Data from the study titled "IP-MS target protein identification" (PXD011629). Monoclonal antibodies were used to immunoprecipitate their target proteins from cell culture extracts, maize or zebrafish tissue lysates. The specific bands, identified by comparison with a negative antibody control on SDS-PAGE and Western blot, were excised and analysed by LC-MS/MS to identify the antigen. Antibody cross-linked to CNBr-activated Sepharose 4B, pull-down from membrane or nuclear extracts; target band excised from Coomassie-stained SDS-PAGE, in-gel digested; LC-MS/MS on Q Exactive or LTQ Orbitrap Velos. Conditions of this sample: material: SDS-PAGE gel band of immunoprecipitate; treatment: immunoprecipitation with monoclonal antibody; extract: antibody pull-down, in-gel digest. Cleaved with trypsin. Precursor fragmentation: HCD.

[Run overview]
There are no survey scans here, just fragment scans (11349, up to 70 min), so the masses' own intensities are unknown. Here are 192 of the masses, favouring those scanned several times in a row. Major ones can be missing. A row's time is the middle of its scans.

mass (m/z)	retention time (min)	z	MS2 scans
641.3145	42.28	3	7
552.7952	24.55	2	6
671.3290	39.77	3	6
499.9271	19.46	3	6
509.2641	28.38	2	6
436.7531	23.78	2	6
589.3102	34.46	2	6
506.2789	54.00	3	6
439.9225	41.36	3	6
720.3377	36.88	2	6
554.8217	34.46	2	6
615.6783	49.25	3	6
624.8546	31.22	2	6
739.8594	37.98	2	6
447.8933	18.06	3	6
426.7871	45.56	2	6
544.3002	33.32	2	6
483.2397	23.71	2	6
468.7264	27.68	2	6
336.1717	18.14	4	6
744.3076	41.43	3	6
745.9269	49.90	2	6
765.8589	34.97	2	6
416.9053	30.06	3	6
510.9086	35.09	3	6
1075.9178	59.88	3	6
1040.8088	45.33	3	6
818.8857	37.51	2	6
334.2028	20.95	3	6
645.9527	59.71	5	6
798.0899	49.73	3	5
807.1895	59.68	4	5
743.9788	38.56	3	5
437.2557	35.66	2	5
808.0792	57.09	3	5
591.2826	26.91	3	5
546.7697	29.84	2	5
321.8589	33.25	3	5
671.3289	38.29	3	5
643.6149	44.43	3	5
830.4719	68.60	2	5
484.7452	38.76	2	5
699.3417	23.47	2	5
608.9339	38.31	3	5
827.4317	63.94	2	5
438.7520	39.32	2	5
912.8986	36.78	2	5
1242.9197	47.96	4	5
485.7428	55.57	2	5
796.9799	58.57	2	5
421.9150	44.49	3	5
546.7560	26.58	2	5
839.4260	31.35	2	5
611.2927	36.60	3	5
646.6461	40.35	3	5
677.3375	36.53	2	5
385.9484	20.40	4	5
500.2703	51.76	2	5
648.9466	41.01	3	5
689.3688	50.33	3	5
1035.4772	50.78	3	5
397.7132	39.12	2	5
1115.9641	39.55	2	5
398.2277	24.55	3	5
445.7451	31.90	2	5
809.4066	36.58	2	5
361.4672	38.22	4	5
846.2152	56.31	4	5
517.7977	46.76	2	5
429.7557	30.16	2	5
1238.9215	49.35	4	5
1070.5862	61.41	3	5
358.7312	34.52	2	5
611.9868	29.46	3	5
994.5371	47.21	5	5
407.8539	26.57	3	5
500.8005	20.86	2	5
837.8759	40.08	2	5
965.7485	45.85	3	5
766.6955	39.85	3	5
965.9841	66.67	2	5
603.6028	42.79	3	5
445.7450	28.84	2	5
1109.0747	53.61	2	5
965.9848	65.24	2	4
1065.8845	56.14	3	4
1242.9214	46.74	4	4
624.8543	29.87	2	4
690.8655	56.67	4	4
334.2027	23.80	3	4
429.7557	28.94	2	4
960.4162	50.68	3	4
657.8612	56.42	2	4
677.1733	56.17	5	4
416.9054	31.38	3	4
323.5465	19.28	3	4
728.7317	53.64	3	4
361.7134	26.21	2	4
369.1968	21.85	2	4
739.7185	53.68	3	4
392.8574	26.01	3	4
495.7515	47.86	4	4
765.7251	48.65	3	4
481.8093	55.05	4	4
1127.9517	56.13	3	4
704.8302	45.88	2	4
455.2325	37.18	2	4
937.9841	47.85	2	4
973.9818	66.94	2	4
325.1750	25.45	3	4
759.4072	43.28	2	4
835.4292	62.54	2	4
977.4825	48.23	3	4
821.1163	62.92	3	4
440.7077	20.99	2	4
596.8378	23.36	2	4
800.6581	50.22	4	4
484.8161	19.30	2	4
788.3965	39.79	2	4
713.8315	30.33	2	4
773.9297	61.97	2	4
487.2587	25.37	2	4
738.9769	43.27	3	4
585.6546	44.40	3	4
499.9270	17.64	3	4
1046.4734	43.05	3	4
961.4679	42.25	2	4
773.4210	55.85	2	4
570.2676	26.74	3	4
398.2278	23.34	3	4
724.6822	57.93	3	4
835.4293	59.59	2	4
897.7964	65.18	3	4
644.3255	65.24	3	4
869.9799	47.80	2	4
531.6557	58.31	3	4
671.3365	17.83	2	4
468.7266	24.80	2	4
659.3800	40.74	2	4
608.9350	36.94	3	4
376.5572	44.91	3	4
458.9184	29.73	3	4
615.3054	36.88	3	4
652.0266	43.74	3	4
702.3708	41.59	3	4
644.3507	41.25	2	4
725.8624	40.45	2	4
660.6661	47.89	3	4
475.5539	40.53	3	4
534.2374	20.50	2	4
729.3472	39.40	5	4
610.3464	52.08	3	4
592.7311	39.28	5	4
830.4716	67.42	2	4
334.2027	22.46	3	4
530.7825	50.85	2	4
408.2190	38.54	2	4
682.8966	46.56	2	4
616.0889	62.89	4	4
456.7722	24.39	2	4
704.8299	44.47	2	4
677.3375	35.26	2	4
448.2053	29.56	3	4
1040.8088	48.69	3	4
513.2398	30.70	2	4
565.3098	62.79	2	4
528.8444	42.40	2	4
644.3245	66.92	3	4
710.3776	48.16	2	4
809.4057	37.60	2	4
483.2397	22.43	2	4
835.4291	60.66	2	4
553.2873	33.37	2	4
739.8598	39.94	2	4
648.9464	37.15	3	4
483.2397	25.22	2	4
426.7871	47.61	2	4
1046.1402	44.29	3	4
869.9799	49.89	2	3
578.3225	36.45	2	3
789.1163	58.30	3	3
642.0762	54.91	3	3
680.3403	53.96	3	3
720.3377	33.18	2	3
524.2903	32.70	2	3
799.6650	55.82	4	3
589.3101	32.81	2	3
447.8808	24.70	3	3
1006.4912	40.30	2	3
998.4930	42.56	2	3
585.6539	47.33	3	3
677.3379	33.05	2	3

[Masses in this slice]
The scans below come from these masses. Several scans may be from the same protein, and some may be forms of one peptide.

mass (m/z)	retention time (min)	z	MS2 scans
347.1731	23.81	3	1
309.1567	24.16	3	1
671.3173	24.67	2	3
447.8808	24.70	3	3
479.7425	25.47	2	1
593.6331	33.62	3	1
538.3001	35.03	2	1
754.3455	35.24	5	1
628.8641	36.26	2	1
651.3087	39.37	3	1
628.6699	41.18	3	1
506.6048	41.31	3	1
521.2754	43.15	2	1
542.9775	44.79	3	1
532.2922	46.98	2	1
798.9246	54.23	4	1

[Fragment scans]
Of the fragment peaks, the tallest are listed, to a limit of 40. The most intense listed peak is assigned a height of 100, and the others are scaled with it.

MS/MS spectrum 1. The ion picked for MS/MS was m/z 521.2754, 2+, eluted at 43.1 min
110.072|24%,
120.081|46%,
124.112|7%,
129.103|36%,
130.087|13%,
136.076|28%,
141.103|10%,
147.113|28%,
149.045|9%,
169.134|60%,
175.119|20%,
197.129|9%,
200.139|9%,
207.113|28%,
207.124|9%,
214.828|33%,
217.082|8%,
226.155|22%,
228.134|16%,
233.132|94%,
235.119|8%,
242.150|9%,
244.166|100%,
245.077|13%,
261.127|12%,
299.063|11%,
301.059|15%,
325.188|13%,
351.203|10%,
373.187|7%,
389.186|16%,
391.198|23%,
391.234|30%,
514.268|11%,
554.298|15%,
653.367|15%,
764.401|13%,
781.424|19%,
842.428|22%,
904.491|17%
Labelled peaks: 120.081 is F immonium; 129.103 is y1-H2O; 130.087 is y1-NH3; 136.076 is Y immonium; 147.113 is y1; 197.129 is b2-CH4SO; 200.139 is int. QV-CO; 226.155 is y2-H2O; 228.134 is int. QV; 233.132 is a2; 242.150 is int. IQ; 244.166 is y2; 261.127 is b2; 325.188 is b3-CH4SO; 389.186 is b3; 391.198 is int. QVY; 391.234 is y3; 554.298 is y4; 653.367 is y5; 764.401 is y6-NH3; 781.424 is y6
Suggested sequence: M[Oxidation]IQVYFPK
Certainty: near certain, 99%
Protein: Small ribosomal subunit protein mS22 (MRPS22, P82650, Homo sapiens)

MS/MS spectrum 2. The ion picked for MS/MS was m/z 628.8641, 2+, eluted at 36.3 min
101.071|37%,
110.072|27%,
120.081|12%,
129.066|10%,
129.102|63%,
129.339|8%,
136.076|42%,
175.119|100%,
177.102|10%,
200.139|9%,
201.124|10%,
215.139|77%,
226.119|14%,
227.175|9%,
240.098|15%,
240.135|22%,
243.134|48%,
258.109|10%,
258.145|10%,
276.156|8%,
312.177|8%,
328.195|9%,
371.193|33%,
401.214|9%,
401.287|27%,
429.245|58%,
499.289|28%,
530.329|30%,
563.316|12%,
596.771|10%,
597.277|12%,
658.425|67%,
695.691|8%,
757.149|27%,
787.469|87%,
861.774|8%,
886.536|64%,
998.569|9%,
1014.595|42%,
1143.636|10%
Labelled peaks: 101.071 is Q immonium; 175.119 is y1; 215.139 is a2; 227.175 is int. LL; 240.098 is int. EQ-H2O; 240.135 is int. EK-H2O; 243.134 is b2; 258.109 is int. EQ; 258.145 is int. EK; 371.193 is b3; 401.287 is y3; 499.289 is y8-NH3^2+; 530.329 is y4; 563.316 is y9-H2O^2+; 658.425 is y5; 787.469 is y6; 886.536 is y7; 1014.595 is y8; 1143.636 is y9
Suggested sequence: LEQVEKELLR
Certainty: near certain, 99%
Protein: ATP synthase peripheral stalk subunit OSCP, mitochondrial (ATP5PO, P48047, Homo sapiens)

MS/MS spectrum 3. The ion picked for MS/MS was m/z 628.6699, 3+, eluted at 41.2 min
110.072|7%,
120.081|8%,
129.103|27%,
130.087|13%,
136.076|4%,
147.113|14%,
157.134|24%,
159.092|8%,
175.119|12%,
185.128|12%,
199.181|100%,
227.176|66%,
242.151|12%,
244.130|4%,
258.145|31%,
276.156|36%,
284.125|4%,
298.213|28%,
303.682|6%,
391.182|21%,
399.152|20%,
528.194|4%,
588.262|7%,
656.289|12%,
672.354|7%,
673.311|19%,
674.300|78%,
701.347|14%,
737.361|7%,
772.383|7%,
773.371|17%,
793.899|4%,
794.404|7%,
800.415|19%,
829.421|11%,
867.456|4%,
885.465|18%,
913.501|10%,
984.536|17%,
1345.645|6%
Labelled peaks: no assignments
Suggested sequence: unassigned

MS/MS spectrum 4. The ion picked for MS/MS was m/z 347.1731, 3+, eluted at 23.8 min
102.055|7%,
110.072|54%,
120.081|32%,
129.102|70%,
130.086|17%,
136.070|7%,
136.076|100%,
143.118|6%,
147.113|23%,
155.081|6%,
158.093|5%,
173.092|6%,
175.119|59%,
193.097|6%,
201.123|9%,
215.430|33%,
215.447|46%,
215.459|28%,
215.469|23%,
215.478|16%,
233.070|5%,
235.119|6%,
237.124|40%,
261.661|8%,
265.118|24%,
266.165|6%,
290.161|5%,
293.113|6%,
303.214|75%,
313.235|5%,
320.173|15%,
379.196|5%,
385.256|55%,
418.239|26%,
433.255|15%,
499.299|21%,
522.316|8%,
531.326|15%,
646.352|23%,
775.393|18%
Labelled peaks: 102.055 is E immonium; 136.076 is Y immonium; 158.093 is y1-NH3; 175.119 is y1; 237.124 is a2; 265.118 is b2; 266.165 is y4^2+; 293.113 is int. YE; 303.214 is y2; 379.196 is y6-H2O^2+; 418.239 is y3; 531.326 is y4; 646.352 is y5; 775.393 is y6
Suggested sequence: TYEDIDKR
Certainty: near certain, 99%
Protein: Small ribosomal subunit protein mS22 (MRPS22, P82650, Homo sapiens)

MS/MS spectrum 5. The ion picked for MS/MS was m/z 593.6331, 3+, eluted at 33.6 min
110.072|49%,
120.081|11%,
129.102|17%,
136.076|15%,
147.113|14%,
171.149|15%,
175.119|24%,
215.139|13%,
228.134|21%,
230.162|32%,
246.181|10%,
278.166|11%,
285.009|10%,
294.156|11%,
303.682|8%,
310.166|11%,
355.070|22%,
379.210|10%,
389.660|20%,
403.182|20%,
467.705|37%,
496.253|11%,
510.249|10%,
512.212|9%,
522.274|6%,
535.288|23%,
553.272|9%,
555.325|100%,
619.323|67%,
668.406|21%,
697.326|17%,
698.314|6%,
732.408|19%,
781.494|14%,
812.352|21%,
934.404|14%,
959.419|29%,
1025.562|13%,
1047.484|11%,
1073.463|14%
Labelled peaks: 110.072 is H immonium; 129.102 is a2; 175.119 is y1; 278.166 is y5-CH4SO^2+; 294.156 is b3; 310.166 is y5^2+; 403.182 is b8^2+; 467.705 is b9^2+; 522.274 is y4; 553.272 is b6; 555.325 is y5-CH4SO; 619.323 is y5; 668.406 is y6-CH4SO; 732.408 is y6; 781.494 is y7-CH4SO; 934.404 is b9; 1025.562 is y9-CH4SO; 1047.484 is b10
Suggested sequence: VGHSTAHDEIIPM[Oxidation]SIR
Certainty: near certain, 99%
Protein: Malectin (MLEC, Q14165, Homo sapiens)

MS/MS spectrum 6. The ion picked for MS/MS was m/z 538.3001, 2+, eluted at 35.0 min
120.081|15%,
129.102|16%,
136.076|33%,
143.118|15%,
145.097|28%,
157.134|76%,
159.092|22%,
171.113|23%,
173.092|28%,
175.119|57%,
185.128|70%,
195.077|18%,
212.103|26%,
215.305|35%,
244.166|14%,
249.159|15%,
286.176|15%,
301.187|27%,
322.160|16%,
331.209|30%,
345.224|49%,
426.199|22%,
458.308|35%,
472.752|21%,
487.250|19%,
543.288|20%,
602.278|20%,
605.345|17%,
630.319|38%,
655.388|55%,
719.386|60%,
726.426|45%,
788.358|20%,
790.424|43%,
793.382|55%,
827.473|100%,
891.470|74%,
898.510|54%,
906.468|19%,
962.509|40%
Labelled peaks: 143.118 is int. LG-CO; 145.097 is int. AT-CO; 157.134 is a2; 171.113 is int. LG; 173.092 is int. AT; 175.119 is y1; 185.128 is b2; 286.176 is b3; 345.224 is y3; 458.308 is y4; 472.752 is y9-H2O^2+; 605.345 is y5; 655.388 is y6-CH4SO; 719.386 is y6; 726.426 is y7-CH4SO; 790.424 is y7; 827.473 is y8-CH4SO; 891.470 is y8; 898.510 is y9-CH4SO; 962.509 is y9
Suggested sequence: IATANM[Oxidation]LGIR
Certainty: near certain, 99%
Protein: Large ribosomal subunit protein uL16m (MRPL16, Q9NX20, Homo sapiens)

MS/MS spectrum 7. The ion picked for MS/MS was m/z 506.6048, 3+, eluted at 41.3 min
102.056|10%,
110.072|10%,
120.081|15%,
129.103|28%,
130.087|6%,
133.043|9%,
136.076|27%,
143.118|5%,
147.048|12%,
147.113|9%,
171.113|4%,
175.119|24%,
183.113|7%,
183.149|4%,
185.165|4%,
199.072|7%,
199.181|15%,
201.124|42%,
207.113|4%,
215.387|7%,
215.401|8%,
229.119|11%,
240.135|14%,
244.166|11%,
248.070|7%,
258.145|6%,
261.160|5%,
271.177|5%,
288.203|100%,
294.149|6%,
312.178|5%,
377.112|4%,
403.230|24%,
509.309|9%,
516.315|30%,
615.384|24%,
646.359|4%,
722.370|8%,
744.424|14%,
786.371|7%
Labelled peaks: 102.056 is a1; 133.043 is C(cam) immonium; 143.118 is int. LG-CO; 171.113 is int. LG; 175.119 is y1; 201.124 is int. EV-CO; 229.119 is int. EV; 240.135 is b2-H2O; 248.070 is int. SC[Carbamidomethyl]; 258.145 is b2; 271.177 is y2-NH3; 288.203 is y2; 377.112 is int. SC[Carbamidomethyl]E; 403.230 is y3; 509.309 is b5-H2O; 516.315 is y4; 615.384 is y5; 744.424 is y6
Suggested sequence: EKLGVSC[Carbamidomethyl]EVIDLR
Certainty: near certain, 99%
Protein: 2-oxoisovalerate dehydrogenase subunit beta, mitochondrial (BCKDHB, P21953, Homo sapiens)

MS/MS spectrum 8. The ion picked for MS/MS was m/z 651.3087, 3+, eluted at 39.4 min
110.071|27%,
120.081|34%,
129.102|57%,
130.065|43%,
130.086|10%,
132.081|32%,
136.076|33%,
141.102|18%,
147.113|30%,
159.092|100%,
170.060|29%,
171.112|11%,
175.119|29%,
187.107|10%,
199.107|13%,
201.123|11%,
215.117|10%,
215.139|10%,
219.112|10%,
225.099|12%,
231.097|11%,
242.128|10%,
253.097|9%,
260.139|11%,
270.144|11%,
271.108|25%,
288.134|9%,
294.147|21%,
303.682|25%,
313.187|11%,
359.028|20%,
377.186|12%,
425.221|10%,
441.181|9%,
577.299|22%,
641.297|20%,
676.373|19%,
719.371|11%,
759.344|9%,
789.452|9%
Labelled peaks: 110.071 is H immonium; 129.102 is y1-H2O; 130.086 is y1-NH3; 147.113 is y1; 159.092 is W immonium; 260.139 is a2; 288.134 is b2; 294.147 is y2; 377.186 is y3-CH4SO; 441.181 is y3; 577.299 is y5-CH4SO; 641.297 is y5; 676.373 is y6-CH4SO; 789.452 is y7-CH4SO
Suggested sequence: WTEIEDSHTLVTVM[Oxidation]M[Oxidation]K
Certainty: very likely, 90%
Protein: FAST kinase domain-containing protein 4 (TBRG4, Q969Z0, Homo sapiens)

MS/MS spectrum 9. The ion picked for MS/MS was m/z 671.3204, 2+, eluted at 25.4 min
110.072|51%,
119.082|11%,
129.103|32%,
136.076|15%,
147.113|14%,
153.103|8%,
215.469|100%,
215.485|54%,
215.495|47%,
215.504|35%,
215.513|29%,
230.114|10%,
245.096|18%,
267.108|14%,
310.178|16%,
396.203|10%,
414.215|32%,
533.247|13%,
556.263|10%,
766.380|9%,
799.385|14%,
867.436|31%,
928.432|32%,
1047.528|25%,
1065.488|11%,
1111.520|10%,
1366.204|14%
Labelled peaks: 110.072 is H immonium; 129.103 is y1-H2O; 136.076 is Y immonium; 147.113 is y1; 310.178 is y2; 396.203 is b3-H2O; 414.215 is b3; 533.247 is y9^2+; 799.385 is y7; 928.432 is y8; 1065.488 is y9
Suggested sequence: LYHEATTDTYK
Certainty: near certain, 99%
Protein: Transmembrane protein 70, mitochondrial (TMEM70, Q9BUB7, Homo sapiens)

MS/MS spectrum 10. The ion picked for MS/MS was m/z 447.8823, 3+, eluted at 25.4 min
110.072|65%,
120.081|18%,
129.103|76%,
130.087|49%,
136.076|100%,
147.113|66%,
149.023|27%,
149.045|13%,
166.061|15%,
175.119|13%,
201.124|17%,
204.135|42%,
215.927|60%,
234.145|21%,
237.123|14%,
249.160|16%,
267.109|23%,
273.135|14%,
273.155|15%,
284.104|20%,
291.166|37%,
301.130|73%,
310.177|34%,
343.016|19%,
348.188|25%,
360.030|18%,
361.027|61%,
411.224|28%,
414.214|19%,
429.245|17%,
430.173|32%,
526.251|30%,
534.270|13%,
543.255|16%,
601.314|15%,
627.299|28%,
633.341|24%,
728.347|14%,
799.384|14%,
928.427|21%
Same neutral mass as scan 9, at another charge and at about the same time. The peaks in common include scan 9's b3, y1, y2, y7 and y8.
Labelled peaks: 110.072 is H immonium; 129.103 is y1-H2O; 130.087 is y1-NH3; 136.076 is Y immonium; 147.113 is y1; 249.160 is a2; 267.109 is int. HE; 273.135 is int. YH-CO; 301.130 is int. YH; 310.177 is y2; 411.224 is y3; 414.214 is b3; 430.173 is int. YHE; 526.251 is y4; 543.255 is b4; 627.299 is y5; 728.347 is y6; 799.384 is y7; 928.427 is y8
Suggested sequence: LYHEATTDTYK
Certainty: near certain, 99%
Protein: Transmembrane protein 70, mitochondrial (TMEM70, Q9BUB7, Homo sapiens)

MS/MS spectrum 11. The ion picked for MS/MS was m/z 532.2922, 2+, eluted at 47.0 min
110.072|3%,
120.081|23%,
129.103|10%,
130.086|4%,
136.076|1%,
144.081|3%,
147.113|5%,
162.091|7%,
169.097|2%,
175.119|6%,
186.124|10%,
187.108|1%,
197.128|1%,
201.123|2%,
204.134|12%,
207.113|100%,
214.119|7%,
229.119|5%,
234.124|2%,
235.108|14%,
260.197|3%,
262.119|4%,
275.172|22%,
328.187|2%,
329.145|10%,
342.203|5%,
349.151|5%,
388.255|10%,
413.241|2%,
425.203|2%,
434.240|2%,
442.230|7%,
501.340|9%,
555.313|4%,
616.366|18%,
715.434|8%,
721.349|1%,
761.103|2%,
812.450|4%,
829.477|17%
Labelled peaks: 120.081 is F immonium; 129.103 is y1-H2O; 130.086 is y1-NH3; 147.113 is y1; 186.124 is y2-H2O; 187.108 is y2-NH3; 201.123 is int. DL-CO; 204.134 is y2; 207.113 is a2; 214.119 is int. NV; 229.119 is int. DL; 234.124 is int. FN-CO; 235.108 is b2; 262.119 is int. FN; 275.172 is y3; 328.187 is int. VDL; 329.145 is int. NVD; 342.203 is int. DLL; 349.151 is b3; 388.255 is y4; 413.241 is int. DLLA; 442.230 is int. NVDL; 501.340 is y5; 616.366 is y6; 715.434 is y7; 812.450 is y8-NH3; 829.477 is y8
Suggested sequence: SFNVDLLAGK
Certainty: near certain, 99%
Protein: Galectin-8 (LGALS8, O00214, Homo sapiens)

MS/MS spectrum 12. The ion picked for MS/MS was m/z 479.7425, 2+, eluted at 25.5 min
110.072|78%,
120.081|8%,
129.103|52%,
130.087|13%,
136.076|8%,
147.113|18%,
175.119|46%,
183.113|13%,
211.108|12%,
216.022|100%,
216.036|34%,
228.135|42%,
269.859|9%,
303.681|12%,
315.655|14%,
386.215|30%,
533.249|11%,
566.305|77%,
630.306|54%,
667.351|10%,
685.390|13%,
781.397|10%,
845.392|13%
Labelled peaks: 175.119 is y1; 211.108 is b2-NH3; 228.135 is b2; 315.655 is y6^2+; 386.215 is y4; 533.249 is y5; 566.305 is y6-CH4SO; 630.306 is y6; 667.351 is y7-CH4SO; 781.397 is y8-CH4SO; 845.392 is y8
Suggested sequence: LNTPM[Oxidation]GPGR
Certainty: near certain, 99%
Protein: Galectin-8 (LGALS8, O00214, Homo sapiens)

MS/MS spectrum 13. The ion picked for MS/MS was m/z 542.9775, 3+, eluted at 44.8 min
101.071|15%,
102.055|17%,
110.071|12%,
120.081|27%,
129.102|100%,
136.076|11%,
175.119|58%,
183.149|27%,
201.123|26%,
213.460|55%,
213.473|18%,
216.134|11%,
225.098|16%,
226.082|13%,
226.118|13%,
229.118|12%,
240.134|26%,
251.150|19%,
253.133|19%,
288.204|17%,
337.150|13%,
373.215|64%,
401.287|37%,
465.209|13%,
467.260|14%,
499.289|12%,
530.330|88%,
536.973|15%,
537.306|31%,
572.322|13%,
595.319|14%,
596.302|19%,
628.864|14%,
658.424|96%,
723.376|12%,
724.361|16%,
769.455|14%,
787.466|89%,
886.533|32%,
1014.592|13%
Against scan 2, the neutral mass is about 370.20 Da heavier. The peaks in common include scan 2's y1, y3, y4, y5, y6, y7 and y8.
Labelled peaks: 101.071 is a1; 102.055 is E immonium; 175.119 is y1; 201.123 is int. VE-CO; 225.098 is b2-H2O; 226.082 is b2-NH3; 229.118 is int. VE; 288.204 is y2; 401.287 is y3; 467.260 is b4-NH3; 499.289 is y8-NH3^2+; 530.330 is y4; 536.973 is precursor-H2O^3+; 537.306 is precursor-NH3^3+; 572.322 is y9^2+; 595.319 is b5-H2O; 596.302 is b5-NH3; 628.864 is y10^2+; 658.424 is y5; 723.376 is b6-H2O; 724.361 is b6-NH3; 769.455 is y6-H2O; 787.466 is y6; 886.533 is y7; 1014.592 is y8
Suggested sequence: QNKLEQVEKELLR
Certainty: near certain, 99%
Protein: ATP synthase peripheral stalk subunit OSCP, mitochondrial (ATP5PO, P48047, Homo sapiens)

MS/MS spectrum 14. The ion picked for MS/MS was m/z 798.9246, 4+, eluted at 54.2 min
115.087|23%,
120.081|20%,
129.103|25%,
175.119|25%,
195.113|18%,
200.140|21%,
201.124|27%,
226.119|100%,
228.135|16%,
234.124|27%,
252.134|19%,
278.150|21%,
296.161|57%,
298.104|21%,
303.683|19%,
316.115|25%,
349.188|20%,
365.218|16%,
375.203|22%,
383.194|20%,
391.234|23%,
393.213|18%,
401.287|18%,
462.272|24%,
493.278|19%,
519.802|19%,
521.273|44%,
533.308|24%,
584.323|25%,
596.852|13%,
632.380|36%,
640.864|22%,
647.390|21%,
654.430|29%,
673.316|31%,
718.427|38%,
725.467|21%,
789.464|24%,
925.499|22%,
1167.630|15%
Labelled peaks: 175.119 is y1; 200.140 is b2; 228.135 is int. LGG; 401.287 is y3; 519.802 is b9^2+; 584.323 is b10^2+; 640.864 is b11^2+; 647.390 is y5; 654.430 is y6-CH4SO; 718.427 is y6; 725.467 is y7-CH4SO; 789.464 is y7; 925.499 is b8; 1167.630 is b10
Suggested sequence: KATRPEELLELLGGSHDLDSNQAAM[Oxidation]VLIR
Certainty: very likely, 90%
Protein: FAST kinase domain-containing protein 4 (TBRG4, Q969Z0, Homo sapiens)

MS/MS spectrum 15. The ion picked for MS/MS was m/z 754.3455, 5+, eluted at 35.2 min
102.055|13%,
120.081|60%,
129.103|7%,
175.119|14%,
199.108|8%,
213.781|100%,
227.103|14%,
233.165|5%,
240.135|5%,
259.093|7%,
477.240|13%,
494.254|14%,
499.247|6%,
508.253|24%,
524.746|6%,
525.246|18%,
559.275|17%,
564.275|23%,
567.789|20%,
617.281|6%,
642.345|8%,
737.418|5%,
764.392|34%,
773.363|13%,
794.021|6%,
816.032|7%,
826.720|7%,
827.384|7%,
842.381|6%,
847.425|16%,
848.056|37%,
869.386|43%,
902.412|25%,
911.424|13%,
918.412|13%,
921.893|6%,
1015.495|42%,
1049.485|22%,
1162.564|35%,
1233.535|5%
Labelled peaks: 102.055 is E immonium; 120.081 is F immonium; 175.119 is y1; 199.108 is int. PE-CO; 227.103 is int. PE; 240.135 is b2-H2O; 259.093 is int. EE; 477.240 is y5; 499.247 is b8-H2O^2+; 508.253 is b8^2+; 524.746 is y10^2+; 564.275 is y6; 764.392 is y8; 773.363 is b6; 794.021 is y21^3+; 847.425 is y9-CH4SO; 869.386 is y23^3+; 902.412 is b7; 911.424 is y9; 918.412 is y24^3+; 1015.495 is b8; 1162.564 is b9
Suggested sequence: KEKEEEELFPESERPEM[Oxidation]LSEQEHM[Oxidation]SISGSSAR
Certainty: very likely, 90%
Protein: Poly(U)-binding-splicing factor PUF60 (PUF60, Q9UHX1, Homo sapiens)

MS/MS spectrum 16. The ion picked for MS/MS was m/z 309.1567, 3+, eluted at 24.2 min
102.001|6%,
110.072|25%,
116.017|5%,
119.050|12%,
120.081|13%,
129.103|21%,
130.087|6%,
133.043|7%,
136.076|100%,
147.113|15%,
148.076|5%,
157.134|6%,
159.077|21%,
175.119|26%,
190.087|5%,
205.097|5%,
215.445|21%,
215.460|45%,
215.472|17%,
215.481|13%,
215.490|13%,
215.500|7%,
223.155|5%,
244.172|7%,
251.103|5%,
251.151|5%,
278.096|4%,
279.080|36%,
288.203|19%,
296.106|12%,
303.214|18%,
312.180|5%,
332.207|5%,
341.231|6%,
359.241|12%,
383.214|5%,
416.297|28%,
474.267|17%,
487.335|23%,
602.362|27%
Labelled peaks: 129.103 is y1-H2O; 130.087 is y1-NH3; 133.043 is a1; 136.076 is Y immonium; 147.113 is y1; 244.172 is y4^2+; 296.106 is a2; 303.214 is y2; 341.231 is int. ALR; 383.214 is y6^2+; 416.297 is y3; 487.335 is y4; 602.362 is y5
Suggested sequence: C[Carbamidomethyl]YDALRK
Certainty: near certain, 99%
Protein: 2-oxoisovalerate dehydrogenase subunit beta, mitochondrial (BCKDHB, P21953, Homo sapiens)

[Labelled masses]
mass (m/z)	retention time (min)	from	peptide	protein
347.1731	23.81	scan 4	TYEDIDKR	MRPS22
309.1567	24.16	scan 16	C[Carbamidomethyl]YDALRK	BCKDHB
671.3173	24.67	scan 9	LYHEATTDTYK	TMEM70
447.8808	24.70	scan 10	LYHEATTDTYK	TMEM70
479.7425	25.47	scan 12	LNTPM[Oxidation]GPGR	LGALS8
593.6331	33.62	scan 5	VGHSTAHDEIIPM[Oxidation]SIR	MLEC
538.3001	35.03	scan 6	IATANM[Oxidation]LGIR	MRPL16
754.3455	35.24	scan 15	KEKEEEELFPESERPEM[Oxidation]LSEQEHM[Oxidation]SISGSSAR	PUF60
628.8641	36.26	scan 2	LEQVEKELLR	ATP5PO
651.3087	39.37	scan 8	WTEIEDSHTLVTVM[Oxidation]M[Oxidation]K	TBRG4
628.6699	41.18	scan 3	unlabelled	-
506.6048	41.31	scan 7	EKLGVSC[Carbamidomethyl]EVIDLR	BCKDHB
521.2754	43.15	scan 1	M[Oxidation]IQVYFPK	MRPS22
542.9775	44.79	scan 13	QNKLEQVEKELLR	ATP5PO
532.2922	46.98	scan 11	SFNVDLLAGK	LGALS8
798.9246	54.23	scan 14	KATRPEELLELLGGSHDLDSNQAAM[Oxidation]VLIR	TBRG4

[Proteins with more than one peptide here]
- Scans 1 and 4: 2 peptides of Small ribosomal subunit protein mS22 (MRPS22, P82650, Homo sapiens). These scans cover residues 192-199 and 249-256 of its 360 residues.
- Scans 2 and 13: 2 peptides of ATP synthase peripheral stalk subunit OSCP, mitochondrial (ATP5PO, P48047, Homo sapiens). These scans cover residues 52-64 of its 213 residues.
- Scans 7 and 16: 2 peptides of 2-oxoisovalerate dehydrogenase subunit beta, mitochondrial (BCKDHB, P21953, Homo sapiens). These scans cover residues 293-305 and 382-388 of its 392 residues.
- Scans 8 and 14: 2 peptides of FAST kinase domain-containing protein 4 (TBRG4, Q969Z0, Homo sapiens). These scans cover residues 78-106 and 215-230 of its 631 residues.
- Scans 11 and 12: 2 peptides of Galectin-8 (LGALS8, O00214, Homo sapiens). These scans cover residues 191-199 and 213-222 of its 317 residues.